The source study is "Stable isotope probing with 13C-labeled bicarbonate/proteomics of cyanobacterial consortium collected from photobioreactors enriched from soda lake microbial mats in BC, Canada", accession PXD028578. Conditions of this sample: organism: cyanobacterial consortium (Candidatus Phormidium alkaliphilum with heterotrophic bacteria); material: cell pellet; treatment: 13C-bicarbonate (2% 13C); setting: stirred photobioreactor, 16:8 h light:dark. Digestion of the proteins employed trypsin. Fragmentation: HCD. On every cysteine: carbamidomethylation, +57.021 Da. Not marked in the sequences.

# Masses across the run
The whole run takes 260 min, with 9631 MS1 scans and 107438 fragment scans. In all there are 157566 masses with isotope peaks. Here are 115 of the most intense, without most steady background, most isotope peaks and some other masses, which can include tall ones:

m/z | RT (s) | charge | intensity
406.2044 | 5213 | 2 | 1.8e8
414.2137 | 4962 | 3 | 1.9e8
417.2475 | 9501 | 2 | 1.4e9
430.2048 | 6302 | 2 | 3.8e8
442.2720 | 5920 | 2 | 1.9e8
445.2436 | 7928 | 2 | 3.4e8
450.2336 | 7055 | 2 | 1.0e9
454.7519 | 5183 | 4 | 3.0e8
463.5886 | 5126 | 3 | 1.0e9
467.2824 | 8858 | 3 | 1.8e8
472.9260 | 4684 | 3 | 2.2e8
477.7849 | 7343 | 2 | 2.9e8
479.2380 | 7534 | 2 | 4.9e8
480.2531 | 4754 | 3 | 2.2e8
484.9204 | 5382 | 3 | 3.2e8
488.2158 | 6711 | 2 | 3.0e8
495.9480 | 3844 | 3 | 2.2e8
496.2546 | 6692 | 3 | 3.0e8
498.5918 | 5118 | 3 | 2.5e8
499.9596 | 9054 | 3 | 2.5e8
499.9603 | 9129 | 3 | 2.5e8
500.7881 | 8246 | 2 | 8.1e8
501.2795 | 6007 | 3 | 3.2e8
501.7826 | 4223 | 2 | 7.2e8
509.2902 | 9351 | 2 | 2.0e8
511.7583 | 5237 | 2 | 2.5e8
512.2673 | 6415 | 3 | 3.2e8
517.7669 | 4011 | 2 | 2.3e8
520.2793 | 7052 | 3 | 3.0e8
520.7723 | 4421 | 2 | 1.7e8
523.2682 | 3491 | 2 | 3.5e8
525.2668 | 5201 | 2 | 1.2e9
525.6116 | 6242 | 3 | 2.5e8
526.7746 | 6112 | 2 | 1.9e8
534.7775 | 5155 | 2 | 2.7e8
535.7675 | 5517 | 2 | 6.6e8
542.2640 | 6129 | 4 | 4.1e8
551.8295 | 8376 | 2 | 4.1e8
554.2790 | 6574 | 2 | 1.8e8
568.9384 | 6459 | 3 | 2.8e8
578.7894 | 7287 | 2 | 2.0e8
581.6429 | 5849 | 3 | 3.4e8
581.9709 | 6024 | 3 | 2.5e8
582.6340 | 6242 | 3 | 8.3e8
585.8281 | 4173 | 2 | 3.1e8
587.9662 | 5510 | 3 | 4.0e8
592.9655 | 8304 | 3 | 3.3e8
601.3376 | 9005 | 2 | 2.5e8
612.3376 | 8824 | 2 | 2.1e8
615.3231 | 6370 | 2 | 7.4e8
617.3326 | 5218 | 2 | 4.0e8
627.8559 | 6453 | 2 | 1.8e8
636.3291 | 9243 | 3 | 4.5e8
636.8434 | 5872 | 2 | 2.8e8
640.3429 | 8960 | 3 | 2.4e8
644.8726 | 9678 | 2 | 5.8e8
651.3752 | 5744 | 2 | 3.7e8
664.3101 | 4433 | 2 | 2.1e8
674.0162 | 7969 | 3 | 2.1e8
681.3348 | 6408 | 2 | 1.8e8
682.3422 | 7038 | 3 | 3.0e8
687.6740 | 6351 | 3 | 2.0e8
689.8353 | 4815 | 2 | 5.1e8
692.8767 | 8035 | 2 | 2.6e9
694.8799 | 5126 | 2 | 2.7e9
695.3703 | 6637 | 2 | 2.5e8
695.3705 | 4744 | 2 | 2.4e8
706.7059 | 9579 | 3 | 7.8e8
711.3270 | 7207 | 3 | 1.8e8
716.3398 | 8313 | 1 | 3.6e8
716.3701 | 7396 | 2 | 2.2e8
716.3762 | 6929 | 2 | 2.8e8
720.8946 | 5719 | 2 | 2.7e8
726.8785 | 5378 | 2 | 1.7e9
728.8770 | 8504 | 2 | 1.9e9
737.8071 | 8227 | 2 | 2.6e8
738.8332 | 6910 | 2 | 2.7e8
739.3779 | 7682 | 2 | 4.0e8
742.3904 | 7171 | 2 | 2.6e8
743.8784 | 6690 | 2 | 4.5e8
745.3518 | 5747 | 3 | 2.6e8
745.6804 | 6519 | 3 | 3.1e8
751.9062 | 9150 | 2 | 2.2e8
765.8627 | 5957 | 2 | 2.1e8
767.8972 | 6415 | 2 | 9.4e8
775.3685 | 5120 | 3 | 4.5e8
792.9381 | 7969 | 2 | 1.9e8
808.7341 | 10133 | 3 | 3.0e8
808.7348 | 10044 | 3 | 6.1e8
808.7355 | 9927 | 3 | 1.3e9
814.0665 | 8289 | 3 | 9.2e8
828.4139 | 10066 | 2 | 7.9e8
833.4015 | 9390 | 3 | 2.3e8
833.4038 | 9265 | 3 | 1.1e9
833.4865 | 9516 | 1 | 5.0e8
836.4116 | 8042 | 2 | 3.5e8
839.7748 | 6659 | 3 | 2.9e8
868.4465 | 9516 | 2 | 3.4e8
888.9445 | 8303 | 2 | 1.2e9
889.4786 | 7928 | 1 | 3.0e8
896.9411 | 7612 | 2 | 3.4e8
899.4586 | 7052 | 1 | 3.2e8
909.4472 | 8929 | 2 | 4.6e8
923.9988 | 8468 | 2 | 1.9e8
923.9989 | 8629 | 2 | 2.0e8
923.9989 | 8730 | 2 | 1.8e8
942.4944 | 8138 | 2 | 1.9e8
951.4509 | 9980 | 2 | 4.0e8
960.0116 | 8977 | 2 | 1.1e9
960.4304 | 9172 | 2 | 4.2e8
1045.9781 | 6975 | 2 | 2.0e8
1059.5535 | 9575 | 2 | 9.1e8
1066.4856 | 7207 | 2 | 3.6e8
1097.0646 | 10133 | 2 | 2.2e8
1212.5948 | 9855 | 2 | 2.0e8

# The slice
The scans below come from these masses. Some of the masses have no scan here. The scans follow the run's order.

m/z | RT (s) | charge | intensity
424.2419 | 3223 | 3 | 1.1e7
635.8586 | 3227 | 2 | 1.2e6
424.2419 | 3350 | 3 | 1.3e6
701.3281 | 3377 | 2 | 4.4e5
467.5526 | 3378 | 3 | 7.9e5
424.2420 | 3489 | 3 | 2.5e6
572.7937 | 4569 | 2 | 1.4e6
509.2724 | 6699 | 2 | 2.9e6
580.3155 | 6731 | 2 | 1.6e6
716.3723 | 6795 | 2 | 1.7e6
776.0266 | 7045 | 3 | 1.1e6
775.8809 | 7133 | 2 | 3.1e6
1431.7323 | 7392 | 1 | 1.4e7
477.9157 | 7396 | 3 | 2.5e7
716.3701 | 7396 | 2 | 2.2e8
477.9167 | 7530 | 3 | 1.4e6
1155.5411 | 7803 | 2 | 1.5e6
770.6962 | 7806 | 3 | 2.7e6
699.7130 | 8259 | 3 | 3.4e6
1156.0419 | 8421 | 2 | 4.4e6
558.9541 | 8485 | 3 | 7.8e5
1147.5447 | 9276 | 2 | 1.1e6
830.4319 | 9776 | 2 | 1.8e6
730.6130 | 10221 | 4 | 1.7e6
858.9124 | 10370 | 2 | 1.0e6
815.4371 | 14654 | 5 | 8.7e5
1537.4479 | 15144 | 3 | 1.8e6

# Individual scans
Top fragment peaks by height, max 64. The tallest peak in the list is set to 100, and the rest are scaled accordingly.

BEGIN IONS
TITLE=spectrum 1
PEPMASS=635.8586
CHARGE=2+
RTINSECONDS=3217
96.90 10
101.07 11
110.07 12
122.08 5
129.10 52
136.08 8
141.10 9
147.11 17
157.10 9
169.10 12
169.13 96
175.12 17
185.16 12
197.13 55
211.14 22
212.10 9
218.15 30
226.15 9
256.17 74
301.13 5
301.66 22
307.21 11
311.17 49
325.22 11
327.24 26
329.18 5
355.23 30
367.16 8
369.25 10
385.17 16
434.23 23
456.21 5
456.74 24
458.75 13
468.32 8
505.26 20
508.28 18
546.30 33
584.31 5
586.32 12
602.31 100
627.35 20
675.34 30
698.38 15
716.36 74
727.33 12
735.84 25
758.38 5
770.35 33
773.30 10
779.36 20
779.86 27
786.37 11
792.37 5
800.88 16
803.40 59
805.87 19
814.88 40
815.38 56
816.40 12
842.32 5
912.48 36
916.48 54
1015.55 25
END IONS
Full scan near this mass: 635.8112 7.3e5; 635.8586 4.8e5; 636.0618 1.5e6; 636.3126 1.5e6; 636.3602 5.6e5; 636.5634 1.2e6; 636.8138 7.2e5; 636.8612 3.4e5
Candidates, best first:
1. VGVVIQEGGKER [99%]
Explained peaks: 175.12: y1 | 546.30: y5 | 675.34: y6 | 803.40: y7 | 916.48: y8 | 458.75: y8++ | 1015.55: y9 | 508.28: y9++ | 586.32: y11++ | 157.10: b2 | 256.17: b3 | 355.23: b4 | 468.32: b5 | 786.37: y7-NH3 | 129.10: a2 | 327.24: a4 | 627.35: parent-NH3++ | 369.25: internal GVVI | 101.07: Imm-Q

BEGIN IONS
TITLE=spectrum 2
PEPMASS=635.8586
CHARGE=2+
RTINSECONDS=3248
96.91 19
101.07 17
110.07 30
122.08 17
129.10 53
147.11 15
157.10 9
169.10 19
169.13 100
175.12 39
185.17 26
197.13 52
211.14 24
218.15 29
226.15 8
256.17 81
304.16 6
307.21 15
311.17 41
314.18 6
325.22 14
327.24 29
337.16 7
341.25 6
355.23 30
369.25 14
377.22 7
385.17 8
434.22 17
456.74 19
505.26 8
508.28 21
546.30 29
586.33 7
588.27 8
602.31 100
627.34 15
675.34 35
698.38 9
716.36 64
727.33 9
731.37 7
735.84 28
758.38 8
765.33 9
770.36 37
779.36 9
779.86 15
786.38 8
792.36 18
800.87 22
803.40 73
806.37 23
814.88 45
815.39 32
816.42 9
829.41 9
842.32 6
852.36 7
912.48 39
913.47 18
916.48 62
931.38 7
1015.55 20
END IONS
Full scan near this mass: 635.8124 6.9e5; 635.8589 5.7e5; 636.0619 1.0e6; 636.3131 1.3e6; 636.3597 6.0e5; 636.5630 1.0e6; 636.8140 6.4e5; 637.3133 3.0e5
Same precursor as scan 1. The peaks in common include that scan's y1, y5, y6, y7, y8, y9, y9++ and y11++.
Candidates, best first:
1. VGVVIQEGGKER [99%]
Explained peaks: 175.12: y1 | 304.16: y2 | 546.30: y5 | 675.34: y6 | 803.40: y7 | 916.48: y8 | 1015.55: y9 | 508.28: y9++ | 586.33: y11++ | 157.10: b2 | 256.17: b3 | 355.23: b4 | 786.38: y7-NH3 | 129.10: a2 | 327.24: a4 | 627.34: parent-NH3++ | 101.07: Imm-Q

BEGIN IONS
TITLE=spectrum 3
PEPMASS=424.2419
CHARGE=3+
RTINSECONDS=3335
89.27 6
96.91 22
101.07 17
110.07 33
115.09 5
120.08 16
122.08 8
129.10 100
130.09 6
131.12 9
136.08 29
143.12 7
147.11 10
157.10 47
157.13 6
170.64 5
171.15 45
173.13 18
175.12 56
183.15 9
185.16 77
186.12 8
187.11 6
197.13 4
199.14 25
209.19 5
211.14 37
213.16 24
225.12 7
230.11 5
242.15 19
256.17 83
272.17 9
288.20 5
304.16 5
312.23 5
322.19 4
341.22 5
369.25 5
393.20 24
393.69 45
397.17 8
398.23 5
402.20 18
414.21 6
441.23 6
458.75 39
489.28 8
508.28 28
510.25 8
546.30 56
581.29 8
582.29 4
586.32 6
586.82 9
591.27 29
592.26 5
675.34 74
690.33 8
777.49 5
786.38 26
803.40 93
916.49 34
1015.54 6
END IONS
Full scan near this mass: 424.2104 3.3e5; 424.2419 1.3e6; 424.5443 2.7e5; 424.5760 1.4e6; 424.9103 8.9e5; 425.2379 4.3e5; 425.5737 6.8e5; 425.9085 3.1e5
The same neutral mass as scan 1, at another charge, but 2 min later. Recurring here: scan 1's y5, y6, y7, y8, y8++, y9, y9++ and y11++.
Candidates, best first:
1. VGVVIQEGGKER [99%]
Explained peaks: 175.12: y1 | 304.16: y2 | 489.28: y4 | 546.30: y5 | 675.34: y6 | 803.40: y7 | 402.20: y7++ | 916.49: y8 | 458.75: y8++ | 1015.54: y9 | 508.28: y9++ | 586.32: y11++ | 157.10: b2 | 256.17: b3 | 786.38: y7-NH3 | 393.20: y7-H2O++ | 393.69: y7-NH3++ | 129.10: a2 | 171.15: internal VV-CO | 185.16: internal VI-CO | 186.12: internal GK | 199.14: internal VV | 213.16: internal VI | 242.15: internal IQ | 312.23: internal VVI | 341.22: internal VIQ | 369.25: internal GVVI | 101.07: Imm-Q | 586.82: y11++ iso1

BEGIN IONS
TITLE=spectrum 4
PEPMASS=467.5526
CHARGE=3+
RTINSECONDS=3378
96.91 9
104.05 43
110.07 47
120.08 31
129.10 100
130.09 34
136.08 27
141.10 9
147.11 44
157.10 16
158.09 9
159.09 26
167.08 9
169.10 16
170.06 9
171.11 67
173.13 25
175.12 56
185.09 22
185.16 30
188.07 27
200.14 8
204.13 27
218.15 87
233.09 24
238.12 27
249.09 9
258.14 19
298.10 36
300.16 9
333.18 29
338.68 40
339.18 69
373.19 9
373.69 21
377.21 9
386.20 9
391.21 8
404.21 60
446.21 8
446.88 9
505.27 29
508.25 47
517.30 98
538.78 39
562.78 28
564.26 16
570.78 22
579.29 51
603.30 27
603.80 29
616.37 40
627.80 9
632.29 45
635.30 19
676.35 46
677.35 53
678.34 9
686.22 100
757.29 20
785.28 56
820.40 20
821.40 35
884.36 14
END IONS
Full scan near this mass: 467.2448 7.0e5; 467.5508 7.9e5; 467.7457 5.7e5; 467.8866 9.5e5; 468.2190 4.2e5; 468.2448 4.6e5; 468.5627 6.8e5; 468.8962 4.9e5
Candidates, best first:
1. HCESGDVVIADAK [99%]
Explained peaks: 147.11: y1 | 218.15: y2 | 333.18: y3 | 404.21: y4 | 517.30: y5 | 616.37: y6 | 632.29: y12++ | 298.10: b2 | 686.22: b6 | 785.28: b7 | 884.36: b8 | 129.10: y1-H2O | 130.09: y1-NH3 | 200.14: y2-H2O | 386.20: y4-H2O | 300.16: internal IAD | 110.07: Imm-H
Apparently also in the isolation window: LGSPAMTTR (2+), giving 171.11: b2 | 175.12: y1 | 258.14: b3 | 377.21: y3 | 508.25: y4 | 579.29: y5 | 676.35: y6 | 820.40: y8

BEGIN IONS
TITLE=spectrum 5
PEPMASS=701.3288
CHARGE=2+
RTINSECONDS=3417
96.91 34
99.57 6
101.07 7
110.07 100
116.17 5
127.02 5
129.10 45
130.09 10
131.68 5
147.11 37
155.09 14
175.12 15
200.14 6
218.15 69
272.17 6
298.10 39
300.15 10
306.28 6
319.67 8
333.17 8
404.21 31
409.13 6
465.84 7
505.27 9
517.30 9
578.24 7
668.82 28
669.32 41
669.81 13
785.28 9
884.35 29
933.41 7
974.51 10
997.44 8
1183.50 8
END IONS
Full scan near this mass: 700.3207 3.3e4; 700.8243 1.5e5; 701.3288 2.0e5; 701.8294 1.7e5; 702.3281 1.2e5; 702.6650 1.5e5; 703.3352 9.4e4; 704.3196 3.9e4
Candidates, best first:
1. HCESGDVVIADAK at M+1 [99%]
Explained peaks: 147.11: y1 | 218.15: y2 | 333.17: y3 | 404.21: y4 | 517.30: y5 | 974.51: y10 | 298.10: b2 | 785.28: b7 | 884.35: b8 | 997.44: b9 | 1183.50: b11 | 129.10: y1-H2O | 130.09: y1-NH3 | 200.14: y2-H2O | 409.13: b3-H2O | 300.15: internal IAD | 110.07: Imm-H

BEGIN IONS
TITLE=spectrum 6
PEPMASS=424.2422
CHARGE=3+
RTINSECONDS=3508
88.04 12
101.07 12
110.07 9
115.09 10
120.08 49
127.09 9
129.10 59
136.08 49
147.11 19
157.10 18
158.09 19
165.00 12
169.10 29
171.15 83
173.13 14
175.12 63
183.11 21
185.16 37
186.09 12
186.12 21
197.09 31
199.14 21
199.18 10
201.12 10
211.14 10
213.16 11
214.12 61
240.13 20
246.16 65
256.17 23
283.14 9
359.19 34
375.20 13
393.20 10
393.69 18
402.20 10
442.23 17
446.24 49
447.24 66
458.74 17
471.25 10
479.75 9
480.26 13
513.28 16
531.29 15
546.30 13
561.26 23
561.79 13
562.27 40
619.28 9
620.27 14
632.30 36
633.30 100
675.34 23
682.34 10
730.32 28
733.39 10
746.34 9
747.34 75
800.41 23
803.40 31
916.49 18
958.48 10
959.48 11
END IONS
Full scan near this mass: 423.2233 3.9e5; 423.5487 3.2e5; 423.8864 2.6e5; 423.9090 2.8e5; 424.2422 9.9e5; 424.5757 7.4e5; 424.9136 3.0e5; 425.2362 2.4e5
The same precursor as scan 3, but 3 min later. Recurring here: that scan's b3, y1, y5, y6, y7, y7++, y8 and y8++.
Candidates, best first:
1. VGVVIQEGGKER [99%]
Explained peaks: 175.12: y1 | 546.30: y5 | 675.34: y6 | 803.40: y7 | 402.20: y7++ | 916.49: y8 | 458.74: y8++ | 157.10: b2 | 256.17: b3 | 158.09: y1-NH3 | 393.20: y7-H2O++ | 393.69: y7-NH3++ | 129.10: a2 | 101.07: Imm-Q

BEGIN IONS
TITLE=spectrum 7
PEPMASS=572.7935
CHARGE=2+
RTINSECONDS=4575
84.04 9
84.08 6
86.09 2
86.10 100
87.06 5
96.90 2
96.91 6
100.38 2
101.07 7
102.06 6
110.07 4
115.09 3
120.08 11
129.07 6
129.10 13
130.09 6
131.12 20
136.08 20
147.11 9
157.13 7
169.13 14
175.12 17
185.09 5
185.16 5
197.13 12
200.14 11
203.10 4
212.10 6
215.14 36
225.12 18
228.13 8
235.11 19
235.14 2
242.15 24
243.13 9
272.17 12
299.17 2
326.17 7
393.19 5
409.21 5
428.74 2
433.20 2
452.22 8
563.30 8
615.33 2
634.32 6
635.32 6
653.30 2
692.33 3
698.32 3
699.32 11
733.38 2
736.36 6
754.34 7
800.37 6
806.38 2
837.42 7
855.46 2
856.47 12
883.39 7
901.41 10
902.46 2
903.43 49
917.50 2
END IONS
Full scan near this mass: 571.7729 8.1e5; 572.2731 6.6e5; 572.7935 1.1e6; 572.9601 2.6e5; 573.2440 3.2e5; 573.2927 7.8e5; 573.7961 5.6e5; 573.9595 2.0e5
Candidates, best first:
1. IQPNEGISMR [99%]
Explained peaks: 175.12: y1 | 393.19: y3 | 563.30: y5 | 692.33: y6 | 806.38: y7 | 903.43: y8 | 452.22: y8++ | 242.15: b2 | 225.12: b2-NH3 | 84.04: Imm-E-H2O | 86.10: Imm-L/I | 87.06: Imm-N | 101.07: Imm-Q | 102.06: Imm-E

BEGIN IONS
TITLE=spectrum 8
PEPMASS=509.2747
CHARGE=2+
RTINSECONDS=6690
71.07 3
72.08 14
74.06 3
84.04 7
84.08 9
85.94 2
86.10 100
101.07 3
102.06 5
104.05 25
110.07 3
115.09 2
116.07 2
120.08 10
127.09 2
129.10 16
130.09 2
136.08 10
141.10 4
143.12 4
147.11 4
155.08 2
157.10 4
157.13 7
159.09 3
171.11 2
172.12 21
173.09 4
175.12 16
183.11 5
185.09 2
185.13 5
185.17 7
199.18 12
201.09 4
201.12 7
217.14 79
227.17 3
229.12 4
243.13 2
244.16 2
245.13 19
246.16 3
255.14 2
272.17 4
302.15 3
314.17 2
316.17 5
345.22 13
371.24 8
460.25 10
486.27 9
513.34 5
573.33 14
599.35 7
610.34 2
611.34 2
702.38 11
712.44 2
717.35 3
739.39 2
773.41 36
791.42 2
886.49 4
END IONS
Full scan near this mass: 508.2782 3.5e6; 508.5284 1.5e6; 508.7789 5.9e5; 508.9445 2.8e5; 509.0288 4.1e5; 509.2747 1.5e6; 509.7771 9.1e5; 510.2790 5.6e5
Candidates, best first:
1. MLAELDVAR [99%]
Explained peaks: 175.12: y1 | 246.16: y2 | 345.22: y3 | 460.25: y4 | 573.33: y5 | 702.38: y6 | 773.41: y7 | 886.49: y8 | 245.13: b2 | 316.17: b3 | 217.14: a2 | 143.12: internal VA-CO | 157.13: internal LA-CO | 171.11: internal VA | 173.09: internal AE-CO | 185.13: internal LA | 201.09: internal AE | 243.13: internal EL | 314.17: internal LAE | 72.08: Imm-V | 84.04: Imm-E-H2O | 86.10: Imm-L/I | 102.06: Imm-E | 104.05: Imm-M

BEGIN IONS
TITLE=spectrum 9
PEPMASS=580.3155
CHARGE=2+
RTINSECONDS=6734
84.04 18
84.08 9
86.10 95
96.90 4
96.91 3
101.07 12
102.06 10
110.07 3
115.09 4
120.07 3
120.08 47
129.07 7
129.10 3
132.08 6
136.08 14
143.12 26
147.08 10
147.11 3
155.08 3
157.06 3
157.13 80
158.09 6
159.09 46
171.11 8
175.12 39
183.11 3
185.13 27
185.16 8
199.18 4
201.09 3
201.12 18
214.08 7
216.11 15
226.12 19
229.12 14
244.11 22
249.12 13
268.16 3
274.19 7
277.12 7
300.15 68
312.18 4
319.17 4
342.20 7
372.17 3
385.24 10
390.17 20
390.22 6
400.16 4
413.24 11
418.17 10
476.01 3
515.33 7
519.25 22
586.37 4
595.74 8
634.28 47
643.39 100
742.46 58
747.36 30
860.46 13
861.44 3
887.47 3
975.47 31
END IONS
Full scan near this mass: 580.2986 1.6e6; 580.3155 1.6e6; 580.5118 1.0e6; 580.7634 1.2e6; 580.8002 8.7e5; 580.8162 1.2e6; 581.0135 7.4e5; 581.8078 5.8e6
Candidates, best first:
1. SSGWVGAQLVR [99%]
Explained peaks: 175.12: y1 | 274.19: y2 | 515.33: y4 | 586.37: y5 | 643.39: y6 | 742.46: y7 | 418.17: b4 | 158.09: y1-NH3 | 157.06: b2-H2O | 214.08: b3-H2O | 400.16: b4-H2O | 147.08: a2 | 84.04: Imm-Q-NH3 | 86.10: Imm-L/I | 101.07: Imm-Q | 159.09: Imm-W
Apparently also in the isolation window: AIDLIDEAGSR (2+), giving 185.13: b2 | 300.15: b3 | 319.17: y3 | 413.24: b4 | 519.25: y5 | 634.28: y6 | 747.36: y7 | 975.47: y9

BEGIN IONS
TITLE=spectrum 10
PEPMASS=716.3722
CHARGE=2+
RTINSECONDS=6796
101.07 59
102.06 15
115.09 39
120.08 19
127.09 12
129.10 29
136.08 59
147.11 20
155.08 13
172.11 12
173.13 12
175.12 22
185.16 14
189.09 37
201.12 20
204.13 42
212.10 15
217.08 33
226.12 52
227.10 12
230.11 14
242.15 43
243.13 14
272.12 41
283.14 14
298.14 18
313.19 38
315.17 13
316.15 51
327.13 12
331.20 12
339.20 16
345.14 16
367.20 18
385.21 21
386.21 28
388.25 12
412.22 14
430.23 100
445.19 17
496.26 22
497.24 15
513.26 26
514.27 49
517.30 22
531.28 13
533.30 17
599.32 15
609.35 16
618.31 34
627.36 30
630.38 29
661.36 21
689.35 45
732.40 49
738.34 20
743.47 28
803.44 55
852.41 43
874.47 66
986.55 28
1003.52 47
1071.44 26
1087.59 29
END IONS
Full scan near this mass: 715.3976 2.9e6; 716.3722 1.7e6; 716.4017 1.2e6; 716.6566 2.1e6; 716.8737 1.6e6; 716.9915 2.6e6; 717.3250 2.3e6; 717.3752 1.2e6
Candidates, best first:
1. SEQTDQILEQLK [99%]
Explained peaks: 147.11: y1 | 388.25: y3 | 517.30: y4 | 630.38: y5 | 743.47: y6 | 986.55: y8 | 1087.59: y9 | 217.08: b2 | 345.14: b3 | 129.10: y1-H2O | 599.32: y10-H2O++ | 327.13: b3-H2O | 189.09: a2 | 101.07: Imm-Q | 102.06: Imm-E

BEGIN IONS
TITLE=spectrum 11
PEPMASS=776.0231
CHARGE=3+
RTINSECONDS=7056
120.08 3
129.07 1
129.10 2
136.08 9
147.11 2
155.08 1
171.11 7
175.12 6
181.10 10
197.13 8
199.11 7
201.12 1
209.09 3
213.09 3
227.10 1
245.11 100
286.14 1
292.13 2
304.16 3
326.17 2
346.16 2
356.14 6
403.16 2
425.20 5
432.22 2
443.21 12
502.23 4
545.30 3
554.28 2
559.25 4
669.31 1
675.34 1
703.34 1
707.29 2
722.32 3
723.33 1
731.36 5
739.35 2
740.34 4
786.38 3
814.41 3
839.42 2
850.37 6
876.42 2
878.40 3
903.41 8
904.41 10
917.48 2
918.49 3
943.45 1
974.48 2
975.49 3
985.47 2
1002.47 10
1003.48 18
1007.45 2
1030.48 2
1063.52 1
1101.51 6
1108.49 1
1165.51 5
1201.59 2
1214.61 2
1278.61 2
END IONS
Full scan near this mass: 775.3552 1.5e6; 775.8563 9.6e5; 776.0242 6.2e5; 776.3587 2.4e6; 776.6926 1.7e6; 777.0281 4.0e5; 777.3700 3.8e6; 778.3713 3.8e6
Candidates, best first:
1. M(ox)PSAVGYQPTLGTEM(ox)GELQER [90%]
Explained peaks: 175.12: y1 | 304.16: y2 | 432.22: y3 | 545.30: y4 | 731.36: y6 | 878.40: y7 | 1007.45: y8 | 1108.49: y9 | 1165.51: y10 | 1278.61: y11 | 403.16: b4 | 502.23: b5 | 559.25: b6 | 722.32: b7 | 850.37: b8 | 814.41: y7-CH4SO | 943.45: y8-CH4SO | 1101.51: y10-CH4SO | 904.41: y16-NH3++ | 181.10: b2-CH4SO | 136.08: Imm-Y

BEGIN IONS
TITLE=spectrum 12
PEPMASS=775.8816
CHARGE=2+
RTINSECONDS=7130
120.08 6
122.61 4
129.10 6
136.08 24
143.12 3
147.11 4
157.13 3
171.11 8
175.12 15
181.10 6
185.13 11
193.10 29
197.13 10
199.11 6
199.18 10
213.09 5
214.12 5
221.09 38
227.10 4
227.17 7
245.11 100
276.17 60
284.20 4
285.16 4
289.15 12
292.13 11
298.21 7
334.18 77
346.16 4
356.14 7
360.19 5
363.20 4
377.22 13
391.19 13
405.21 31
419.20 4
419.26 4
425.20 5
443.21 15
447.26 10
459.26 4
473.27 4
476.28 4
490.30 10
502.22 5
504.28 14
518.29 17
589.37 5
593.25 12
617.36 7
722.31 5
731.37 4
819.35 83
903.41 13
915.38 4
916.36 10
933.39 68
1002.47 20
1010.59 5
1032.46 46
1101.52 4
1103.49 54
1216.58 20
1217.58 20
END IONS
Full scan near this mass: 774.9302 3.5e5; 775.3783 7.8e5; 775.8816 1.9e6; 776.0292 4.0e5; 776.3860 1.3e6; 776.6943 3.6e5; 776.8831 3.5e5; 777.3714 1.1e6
Candidates, best first:
1. GYIIAVNPDTDDTR at M+1 [99%]
Explained peaks: 175.12: y1 | 276.17: y2 | 391.19: y3 | 819.35: y7 | 933.39: y8 | 1032.46: y9 | 1103.49: y10 | 1216.58: y11 | 221.09: b2 | 334.18: b3 | 447.26: b4 | 518.29: b5 | 617.36: b6 | 915.38: y8-H2O | 916.36: y8-NH3 | 193.10: a2 | 419.26: a4 | 490.30: a5 | 589.37: a6 | 143.12: internal AV-CO | 157.13: internal IA-CO | 171.11: internal AV | 185.13: internal IA | 199.18: internal II-CO | 213.09: internal PD | 214.12: internal VN | 227.17: internal II | 284.20: internal IAV | 285.16: internal AVN | 298.21: internal IIA | 136.08: Imm-Y | 1217.58: y11 iso1

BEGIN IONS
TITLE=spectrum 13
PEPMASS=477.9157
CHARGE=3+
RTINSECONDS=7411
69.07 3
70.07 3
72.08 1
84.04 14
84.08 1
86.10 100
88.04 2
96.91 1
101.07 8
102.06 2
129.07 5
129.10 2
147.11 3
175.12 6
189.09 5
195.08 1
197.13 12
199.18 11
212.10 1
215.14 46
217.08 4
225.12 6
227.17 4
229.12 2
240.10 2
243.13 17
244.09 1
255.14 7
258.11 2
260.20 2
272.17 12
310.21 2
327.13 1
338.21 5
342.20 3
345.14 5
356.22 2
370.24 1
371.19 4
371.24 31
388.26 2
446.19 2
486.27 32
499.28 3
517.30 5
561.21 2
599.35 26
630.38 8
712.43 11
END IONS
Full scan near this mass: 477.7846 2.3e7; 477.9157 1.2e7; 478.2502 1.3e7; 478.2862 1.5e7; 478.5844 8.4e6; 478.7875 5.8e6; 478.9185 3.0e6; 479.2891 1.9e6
Same neutral mass as scan 10, at another charge, but 10 min later. Shared peaks include scan 10's b2, b3, y1, y3, y4 and y5.
Candidates, best first:
1. SEQTDQILEQLK [99%]
Explained peaks: 147.11: y1 | 260.20: y2 | 388.26: y3 | 517.30: y4 | 630.38: y5 | 217.08: b2 | 345.14: b3 | 446.19: b4 | 561.21: b5 | 129.10: y1-H2O | 370.24: y3-H2O | 499.28: y4-H2O | 327.13: b3-H2O | 189.09: a2 | 371.19: internal LEQ | 84.04: Imm-E-H2O | 84.08: Imm-K-NH3 | 86.10: Imm-L/I | 88.04: Imm-D | 101.07: Imm-Q | 102.06: Imm-E
Apparently also in the isolation window: EIIIDVPR (2+), giving 175.12: y1 | 243.13: b2 | 272.17: y2 | 356.22: b3 | 371.24: y3 | 486.27: y4 | 599.35: y5 | 712.43: y6

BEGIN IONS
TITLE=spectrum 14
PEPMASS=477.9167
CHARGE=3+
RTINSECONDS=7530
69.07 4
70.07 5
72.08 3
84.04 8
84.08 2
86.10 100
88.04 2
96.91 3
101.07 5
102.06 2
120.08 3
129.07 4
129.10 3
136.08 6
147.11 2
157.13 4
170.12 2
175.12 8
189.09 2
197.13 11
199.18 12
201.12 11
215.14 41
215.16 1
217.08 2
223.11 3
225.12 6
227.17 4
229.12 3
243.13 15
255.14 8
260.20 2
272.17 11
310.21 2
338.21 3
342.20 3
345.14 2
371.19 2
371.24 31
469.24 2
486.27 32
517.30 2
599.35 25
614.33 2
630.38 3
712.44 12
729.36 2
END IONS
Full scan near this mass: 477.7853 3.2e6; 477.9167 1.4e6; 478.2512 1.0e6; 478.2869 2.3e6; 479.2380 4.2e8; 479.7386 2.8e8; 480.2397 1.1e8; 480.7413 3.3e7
The same neutral mass as scan 10, in a different charge state, but 12 min later. The peaks in common include that scan's b2, b3, y1, y4 and y5.
Candidates, best first:
1. SEQTDQILEQLK [99%]
Explained peaks: 147.11: y1 | 260.20: y2 | 517.30: y4 | 630.38: y5 | 217.08: b2 | 345.14: b3 | 129.10: y1-H2O | 189.09: a2 | 371.19: internal LEQ | 84.04: Imm-E-H2O | 84.08: Imm-K-NH3 | 86.10: Imm-L/I | 88.04: Imm-D | 101.07: Imm-Q | 102.06: Imm-E
Apparently also in the isolation window: EIIIDVPR (2+), giving 175.12: y1 | 243.13: b2 | 272.17: y2 | 371.24: y3 | 486.27: y4 | 599.35: y5 | 712.44: y6

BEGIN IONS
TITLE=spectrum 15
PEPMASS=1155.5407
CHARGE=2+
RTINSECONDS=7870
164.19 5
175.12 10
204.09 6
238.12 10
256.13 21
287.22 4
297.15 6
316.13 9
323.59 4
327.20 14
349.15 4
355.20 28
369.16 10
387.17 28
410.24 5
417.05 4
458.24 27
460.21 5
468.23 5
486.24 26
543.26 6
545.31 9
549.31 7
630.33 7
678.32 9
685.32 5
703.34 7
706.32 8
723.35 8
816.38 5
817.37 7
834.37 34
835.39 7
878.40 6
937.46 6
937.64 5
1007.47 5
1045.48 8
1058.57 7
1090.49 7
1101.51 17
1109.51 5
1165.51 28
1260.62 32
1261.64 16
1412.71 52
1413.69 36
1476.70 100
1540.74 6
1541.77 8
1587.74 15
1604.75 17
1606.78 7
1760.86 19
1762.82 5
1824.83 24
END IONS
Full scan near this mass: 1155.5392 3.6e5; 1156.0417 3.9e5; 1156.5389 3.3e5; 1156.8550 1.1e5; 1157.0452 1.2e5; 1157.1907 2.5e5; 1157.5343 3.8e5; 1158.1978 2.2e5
Against scan 11, this peptide measures about 15.98 Da lighter. Shared peaks include scan 11's y1, y4, y7 and y10. Moved by the same mass: scan 11's b5 to 486.24, b6 to 543.26, b7 to 706.32.
Candidates, best first:
1. MPSAVGYQPTLGTEM(ox)GELQER [99%]
Explained peaks: 175.12: y1 | 545.31: y4 | 878.40: y7 | 1165.51: y10 | 1476.70: y13 | 1604.75: y14 | 1824.83: y16 | 316.13: b3 | 387.17: b4 | 486.24: b5 | 543.26: b6 | 706.32: b7 | 834.37: b8 | 1090.49: y9-H2O | 1101.51: y10-CH4SO | 1587.74: y14-NH3 | 369.16: b4-H2O | 468.23: b5-H2O | 816.38: b8-H2O | 458.24: a5 | 678.32: a7 | 238.12: internal PSA-H2O | 256.13: internal PSA | 349.15: internal GYQ | 355.20: internal PSAV

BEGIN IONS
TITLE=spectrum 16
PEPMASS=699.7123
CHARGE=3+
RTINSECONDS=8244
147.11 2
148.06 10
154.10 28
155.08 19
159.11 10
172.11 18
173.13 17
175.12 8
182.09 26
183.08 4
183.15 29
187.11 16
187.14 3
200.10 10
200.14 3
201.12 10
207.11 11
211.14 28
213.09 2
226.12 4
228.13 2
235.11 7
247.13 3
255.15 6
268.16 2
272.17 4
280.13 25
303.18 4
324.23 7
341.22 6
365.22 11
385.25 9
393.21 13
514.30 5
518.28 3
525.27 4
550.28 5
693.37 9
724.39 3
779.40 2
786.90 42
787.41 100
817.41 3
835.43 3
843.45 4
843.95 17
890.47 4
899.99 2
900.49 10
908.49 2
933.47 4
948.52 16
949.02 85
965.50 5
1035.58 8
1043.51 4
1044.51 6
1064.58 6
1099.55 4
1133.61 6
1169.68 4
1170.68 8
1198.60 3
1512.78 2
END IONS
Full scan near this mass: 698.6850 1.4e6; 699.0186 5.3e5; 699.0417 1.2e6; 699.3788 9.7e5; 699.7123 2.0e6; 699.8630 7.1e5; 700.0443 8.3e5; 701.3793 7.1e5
Candidates, best first:
1. QAPLLPLYRPESSEELPR at M+2 [99%]
Explained peaks: 175.12: y1 | 272.17: y2 | 385.25: y3 | 514.30: y4 | 817.41: y7 | 1043.51: y9 | 786.90: y13++ | 843.45: y14++ | 899.99: y15++ | 948.52: y16++ | 200.10: b2 | 255.15: y2-NH3 | 182.09: b2-H2O | 183.08: b2-NH3 | 280.13: b3-NH3 | 393.21: b4-NH3 | 172.11: a2 | 693.37: parent-NH3+++ | 324.23: internal PLL | 787.41: y13++ iso1 | 843.95: y14++ iso1 | 900.49: y15++ iso1 | 949.02: y16++ iso1 | 1044.51: y9 iso1

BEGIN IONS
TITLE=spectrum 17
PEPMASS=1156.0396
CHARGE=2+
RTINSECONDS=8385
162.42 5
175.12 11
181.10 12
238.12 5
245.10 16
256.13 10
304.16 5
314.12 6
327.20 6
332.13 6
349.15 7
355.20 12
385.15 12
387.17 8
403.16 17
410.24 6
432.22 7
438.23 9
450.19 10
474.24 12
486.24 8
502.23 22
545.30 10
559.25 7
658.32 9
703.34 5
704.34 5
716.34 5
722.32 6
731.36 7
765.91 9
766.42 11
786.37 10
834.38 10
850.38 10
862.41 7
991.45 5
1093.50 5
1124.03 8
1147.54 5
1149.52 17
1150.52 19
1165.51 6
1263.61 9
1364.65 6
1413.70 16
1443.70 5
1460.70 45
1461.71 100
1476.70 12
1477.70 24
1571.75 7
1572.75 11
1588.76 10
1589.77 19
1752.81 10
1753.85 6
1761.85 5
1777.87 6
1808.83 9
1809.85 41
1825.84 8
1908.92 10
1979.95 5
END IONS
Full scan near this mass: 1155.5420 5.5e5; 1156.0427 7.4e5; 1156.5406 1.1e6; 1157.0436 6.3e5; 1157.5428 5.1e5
Candidates, best first:
1. M(ox)PSAVGYQPTLGTEMGELQER at M+1 [55%]
2. M(ox)PSAVGYQ(deam)PTLGTEMGELQER [15%]
Explained peaks, taking the likeliest candidate: 175.12: y1 | 304.16: y2 | 432.22: y3 | 545.30: y4 | 731.36: y6 | 862.41: y7 | 991.45: y8 | 1149.52: y10 | 1460.70: y13 | 1588.76: y14 | 1808.83: y16 | 245.10: b2 | 332.13: b3 | 403.16: b4 | 502.23: b5 | 559.25: b6 | 722.32: b7 | 850.38: b8 | 1443.70: y13-NH3 | 1571.75: y14-NH3 | 786.37: y14-NH3++ | 181.10: b2-CH4SO | 314.12: b3-H2O | 385.15: b4-H2O | 438.23: b5-CH4SO | 658.32: b7-CH4SO | 474.24: a5 | 238.12: internal PSA-H2O | 256.13: internal PSA | 349.15: internal GYQ | 355.20: internal PSAV | 1150.52: y10 iso1 | 1461.71: y13 iso1 | 1572.75: y14-NH3 iso1 | 1589.77: y14 iso1 | 1809.85: y16 iso1

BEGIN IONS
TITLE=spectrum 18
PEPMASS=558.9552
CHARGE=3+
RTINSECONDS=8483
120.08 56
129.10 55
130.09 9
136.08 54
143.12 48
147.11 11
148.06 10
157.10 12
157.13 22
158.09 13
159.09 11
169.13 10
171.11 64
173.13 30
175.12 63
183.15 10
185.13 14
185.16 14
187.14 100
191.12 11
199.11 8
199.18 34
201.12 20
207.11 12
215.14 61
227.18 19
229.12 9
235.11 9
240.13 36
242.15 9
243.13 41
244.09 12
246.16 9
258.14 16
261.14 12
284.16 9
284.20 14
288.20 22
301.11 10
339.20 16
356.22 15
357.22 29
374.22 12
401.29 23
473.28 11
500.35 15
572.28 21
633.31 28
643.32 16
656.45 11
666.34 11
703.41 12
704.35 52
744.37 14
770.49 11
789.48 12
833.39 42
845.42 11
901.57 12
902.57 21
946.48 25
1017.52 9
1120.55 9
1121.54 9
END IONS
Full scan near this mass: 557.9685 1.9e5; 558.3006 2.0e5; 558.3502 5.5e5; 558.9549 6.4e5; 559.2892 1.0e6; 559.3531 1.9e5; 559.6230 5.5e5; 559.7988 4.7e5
Candidates, best first:
1. GVTVPTGFATTAYAYR [99%]
Explained peaks: 175.12: y1 | 572.28: y4 | 643.32: y5 | 744.37: y6 | 845.42: y7 | 1120.55: y10 | 157.10: b2 | 258.14: b3 | 158.09: y1-NH3 | 240.13: b3-H2O | 339.20: b4-H2O | 129.10: a2 | 120.08: Imm-F | 136.08: Imm-Y | 1121.54: y10 iso1

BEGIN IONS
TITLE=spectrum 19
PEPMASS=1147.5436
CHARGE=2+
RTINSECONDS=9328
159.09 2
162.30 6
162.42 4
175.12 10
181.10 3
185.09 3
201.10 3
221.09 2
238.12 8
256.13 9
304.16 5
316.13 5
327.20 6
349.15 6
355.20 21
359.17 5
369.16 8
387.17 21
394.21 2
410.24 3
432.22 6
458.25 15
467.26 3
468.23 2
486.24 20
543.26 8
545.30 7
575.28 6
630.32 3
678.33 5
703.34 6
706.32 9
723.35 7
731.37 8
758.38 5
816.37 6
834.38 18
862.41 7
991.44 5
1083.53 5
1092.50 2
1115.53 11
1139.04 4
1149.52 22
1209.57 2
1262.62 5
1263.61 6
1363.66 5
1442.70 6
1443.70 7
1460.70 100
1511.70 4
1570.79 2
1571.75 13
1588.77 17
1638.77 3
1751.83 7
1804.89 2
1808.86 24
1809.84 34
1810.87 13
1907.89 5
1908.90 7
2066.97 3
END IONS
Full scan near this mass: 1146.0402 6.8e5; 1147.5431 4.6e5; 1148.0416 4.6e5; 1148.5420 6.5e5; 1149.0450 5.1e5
Compared with scan 15, this peptide measures about 15.99 Da lighter. Shared peaks include that scan's b3, b4, b5, b6, b7, b8, y1 and y4. Shifted by that mass: scan 15's y7 to 862.41, y10 to 1149.52, y13 to 1460.70, y14 to 1588.77, y16 to 1808.86.
Candidates, best first:
1. MPSAVGYQPTLGTEMGELQER [99%]
Explained peaks: 175.12: y1 | 304.16: y2 | 432.22: y3 | 545.30: y4 | 731.37: y6 | 862.41: y7 | 991.44: y8 | 1092.50: y9 | 1149.52: y10 | 1363.66: y12 | 1460.70: y13 | 1588.77: y14 | 1751.83: y15 | 1808.86: y16 | 316.13: b3 | 387.17: b4 | 486.24: b5 | 543.26: b6 | 706.32: b7 | 834.38: b8 | 1442.70: y13-H2O | 1571.75: y14-NH3 | 369.16: b4-H2O | 468.23: b5-H2O | 816.37: b8-H2O | 201.10: a2 | 359.17: a4 | 458.25: a5 | 678.33: a7 | 1139.04: parent-NH3++ | 185.09: internal PS | 221.09: internal GY | 238.12: internal PSA-H2O | 256.13: internal PSA | 349.15: internal GYQ | 355.20: internal PSAV | 575.28: internal PSAVGY | 1443.70: y13-H2O iso1 | 1809.84: y16 iso1

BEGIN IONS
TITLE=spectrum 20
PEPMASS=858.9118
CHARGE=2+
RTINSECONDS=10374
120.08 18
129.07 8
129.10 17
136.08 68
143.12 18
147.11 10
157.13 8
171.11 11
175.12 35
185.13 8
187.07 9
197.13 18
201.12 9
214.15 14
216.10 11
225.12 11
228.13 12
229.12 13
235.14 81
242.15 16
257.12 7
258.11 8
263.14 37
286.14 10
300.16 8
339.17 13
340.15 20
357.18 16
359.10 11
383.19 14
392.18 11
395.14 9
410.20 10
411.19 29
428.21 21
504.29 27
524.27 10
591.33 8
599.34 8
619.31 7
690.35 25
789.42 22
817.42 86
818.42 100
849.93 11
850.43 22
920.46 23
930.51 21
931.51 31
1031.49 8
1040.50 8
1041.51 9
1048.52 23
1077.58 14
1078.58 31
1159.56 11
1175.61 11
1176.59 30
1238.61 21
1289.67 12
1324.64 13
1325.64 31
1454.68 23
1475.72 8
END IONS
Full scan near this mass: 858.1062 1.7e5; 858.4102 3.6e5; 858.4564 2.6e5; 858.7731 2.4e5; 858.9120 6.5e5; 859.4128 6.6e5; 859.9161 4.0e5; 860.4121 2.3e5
Candidates, best first:
1. YVESCFLPEMLATR at M+1 [99%]
Explained peaks: 175.12: y1 | 591.33: y5 | 817.42: y7 | 930.51: y8 | 1077.58: y9 | 1324.64: y11 | 263.14: b2 | 392.18: b3 | 235.14: a2 | 395.14: internal SCF | 120.08: Imm-F | 136.08: Imm-Y | 818.42: y7 iso1 | 931.51: y8 iso1 | 1078.58: y9 iso1 | 1325.64: y11 iso1

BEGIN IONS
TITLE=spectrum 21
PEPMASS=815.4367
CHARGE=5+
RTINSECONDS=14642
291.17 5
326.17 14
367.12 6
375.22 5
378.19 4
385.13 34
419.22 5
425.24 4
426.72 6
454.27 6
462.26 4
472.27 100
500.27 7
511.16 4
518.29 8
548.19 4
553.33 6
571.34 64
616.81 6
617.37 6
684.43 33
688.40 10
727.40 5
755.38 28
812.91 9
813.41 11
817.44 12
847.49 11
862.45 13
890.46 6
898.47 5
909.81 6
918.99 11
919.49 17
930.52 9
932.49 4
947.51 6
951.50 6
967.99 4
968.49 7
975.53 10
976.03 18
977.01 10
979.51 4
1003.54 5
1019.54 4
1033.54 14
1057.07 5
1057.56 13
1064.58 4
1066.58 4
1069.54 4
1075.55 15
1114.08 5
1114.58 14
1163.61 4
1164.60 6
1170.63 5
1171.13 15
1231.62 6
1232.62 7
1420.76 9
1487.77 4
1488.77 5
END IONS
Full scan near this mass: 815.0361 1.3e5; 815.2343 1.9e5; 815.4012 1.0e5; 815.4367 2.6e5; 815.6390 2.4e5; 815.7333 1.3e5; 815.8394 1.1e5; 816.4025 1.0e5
Candidates, best first:
1. AAIRDNNPVLFFEHVLLYNLKEELPDGDYIVPLDK at M+3 [95%]
Explained peaks: 375.22: y3 | 472.27: y4 | 571.34: y5 | 684.43: y6 | 847.49: y7 | 1019.54: y9 | 1231.62: y11 | 979.51: y17++ | 755.38: b7 | 378.19: b7++ | 426.72: b8++ | 951.50: b9 | 1064.58: b10 | 1487.77: b13 | 812.91: b14++ | 862.45: b15++ | 918.99: b16++ | 975.53: b17++ | 1057.07: b18++ | 1114.08: b19++ | 1170.63: b20++ | 454.27: y4-H2O | 553.33: y5-H2O | 326.17: internal LPD | 385.13: internal PDGD | 425.24: internal VPLD | 500.27: internal LKEE | 548.19: internal PDGDY | 813.41: b14++ iso1 | 919.49: b16++ iso1 | 976.03: b17++ iso1 | 1057.56: b18++ iso1 | 1114.58: b19++ iso1 | 1171.13: b20++ iso1 | 1232.62: y11 iso1 | 1488.77: b13 iso1

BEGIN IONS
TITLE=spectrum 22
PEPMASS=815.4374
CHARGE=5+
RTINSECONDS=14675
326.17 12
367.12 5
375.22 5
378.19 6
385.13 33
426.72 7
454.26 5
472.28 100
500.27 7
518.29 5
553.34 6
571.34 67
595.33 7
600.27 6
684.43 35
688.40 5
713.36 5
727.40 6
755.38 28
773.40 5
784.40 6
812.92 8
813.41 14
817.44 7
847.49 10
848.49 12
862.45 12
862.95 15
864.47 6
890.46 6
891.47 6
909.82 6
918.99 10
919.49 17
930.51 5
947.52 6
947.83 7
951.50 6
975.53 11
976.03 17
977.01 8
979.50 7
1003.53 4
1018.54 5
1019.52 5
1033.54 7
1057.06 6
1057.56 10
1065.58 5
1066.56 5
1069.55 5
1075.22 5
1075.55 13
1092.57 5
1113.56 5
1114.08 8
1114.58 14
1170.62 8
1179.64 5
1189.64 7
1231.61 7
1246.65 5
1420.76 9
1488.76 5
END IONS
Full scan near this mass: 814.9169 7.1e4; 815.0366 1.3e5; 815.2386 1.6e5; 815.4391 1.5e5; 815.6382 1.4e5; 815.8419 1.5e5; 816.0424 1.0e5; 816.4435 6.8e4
Candidates, best first:
1. AAIRDNNPVLFFEHVLLYNLKEELPDGDYIVPLDK at M+3 [98%]
Explained peaks: 375.22: y3 | 472.28: y4 | 571.34: y5 | 684.43: y6 | 847.49: y7 | 1019.52: y9 | 1231.61: y11 | 979.50: y17++ | 755.38: b7 | 378.19: b7++ | 426.72: b8++ | 951.50: b9 | 812.92: b14++ | 862.45: b15++ | 918.99: b16++ | 975.53: b17++ | 1057.06: b18++ | 1114.08: b19++ | 1170.62: b20++ | 1075.22: b28+++ | 454.26: y4-H2O | 553.34: y5-H2O | 326.17: internal LPD | 385.13: internal PDGD | 500.27: internal LKEE | 813.41: b14++ iso1 | 862.95: b15++ iso1 | 919.49: b16++ iso1 | 976.03: b17++ iso1 | 1057.56: b18++ iso1 | 1075.55: b28+++ iso1 | 1114.58: b19++ iso1

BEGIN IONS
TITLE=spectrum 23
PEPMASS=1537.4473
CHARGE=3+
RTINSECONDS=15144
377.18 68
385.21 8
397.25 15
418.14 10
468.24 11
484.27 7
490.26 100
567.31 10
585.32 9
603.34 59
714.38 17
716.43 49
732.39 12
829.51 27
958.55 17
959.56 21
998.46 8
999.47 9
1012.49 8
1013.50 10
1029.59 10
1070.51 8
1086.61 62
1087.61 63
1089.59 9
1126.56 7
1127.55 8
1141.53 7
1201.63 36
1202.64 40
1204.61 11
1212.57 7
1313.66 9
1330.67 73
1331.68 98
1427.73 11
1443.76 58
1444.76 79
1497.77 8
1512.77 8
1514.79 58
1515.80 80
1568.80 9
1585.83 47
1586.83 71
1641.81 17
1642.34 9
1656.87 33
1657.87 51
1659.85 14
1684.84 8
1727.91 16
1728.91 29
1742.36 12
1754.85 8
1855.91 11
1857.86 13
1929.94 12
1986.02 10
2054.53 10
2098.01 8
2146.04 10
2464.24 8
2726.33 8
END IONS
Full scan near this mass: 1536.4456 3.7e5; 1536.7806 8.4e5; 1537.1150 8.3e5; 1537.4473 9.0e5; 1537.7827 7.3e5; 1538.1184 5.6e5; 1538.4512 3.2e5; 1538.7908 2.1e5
Candidates, best first:
1. QMQQIRGRQIGMVFQEPM(ox)SSLNPVYSIGFQLAEAIDPQQR at M+3 [35%]
2. QMQQIRGRQIGM(ox)VFQEPMSSLNPVYSIGFQLAEAIDPQQR at M+3 [10%]
3. QM(ox)QQIRGRQIGMVFQEPMSSLNPVYSIGFQLAEAIDPQQR at M+3 [5%]
Explained peaks, taking the likeliest candidate: 1585.83: y14 | 1684.84: y30++ | 1427.73: b12 | 714.38: b12++ | 1568.80: y14-NH3 | 1330.67: y24-NH3++ | 1656.87: b14-NH3 | 1586.83: y14 iso1 | 1657.87: b14-NH3 iso1

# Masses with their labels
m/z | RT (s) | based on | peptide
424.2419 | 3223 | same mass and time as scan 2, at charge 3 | VGVVIQEGGKER
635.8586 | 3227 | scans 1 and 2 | VGVVIQEGGKER
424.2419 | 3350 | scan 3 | VGVVIQEGGKER
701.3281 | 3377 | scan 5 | HCESGDVVIADAK at M+1
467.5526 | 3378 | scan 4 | HCESGDVVIADAK
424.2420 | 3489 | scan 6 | VGVVIQEGGKER
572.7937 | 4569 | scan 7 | IQPNEGISMR
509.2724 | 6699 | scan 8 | MLAELDVAR
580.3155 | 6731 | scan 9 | SSGWVGAQLVR
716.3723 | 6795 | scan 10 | SEQTDQILEQLK
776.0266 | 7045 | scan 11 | M(ox)PSAVGYQPTLGTEM(ox)GELQER
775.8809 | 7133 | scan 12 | GYIIAVNPDTDDTR at M+1
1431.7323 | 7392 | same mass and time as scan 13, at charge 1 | SEQTDQILEQLK
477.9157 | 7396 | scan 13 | SEQTDQILEQLK
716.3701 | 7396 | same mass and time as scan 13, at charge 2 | SEQTDQILEQLK
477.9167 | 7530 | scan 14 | SEQTDQILEQLK
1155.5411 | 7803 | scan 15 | MPSAVGYQPTLGTEM(ox)GELQER
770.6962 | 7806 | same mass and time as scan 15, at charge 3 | MPSAVGYQPTLGTEM(ox)GELQER
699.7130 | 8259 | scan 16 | QAPLLPLYRPESSEELPR at M+2
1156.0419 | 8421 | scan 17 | M(ox)PSAVGYQPTLGTEMGELQER at M+1 (uncertain)
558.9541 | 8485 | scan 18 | GVTVPTGFATTAYAYR
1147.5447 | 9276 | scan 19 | MPSAVGYQPTLGTEMGELQER
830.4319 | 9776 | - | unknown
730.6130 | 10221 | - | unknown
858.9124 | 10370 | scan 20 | YVESCFLPEMLATR at M+1
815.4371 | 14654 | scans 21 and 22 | AAIRDNNPVLFFEHVLLYNLKEELPDGDYIVPLDK at M+3
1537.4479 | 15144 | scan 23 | QMQQIRGRQIGMVFQEPM(ox)SSLNPVYSIGFQLAEAIDPQQR at M+3 (only a guess)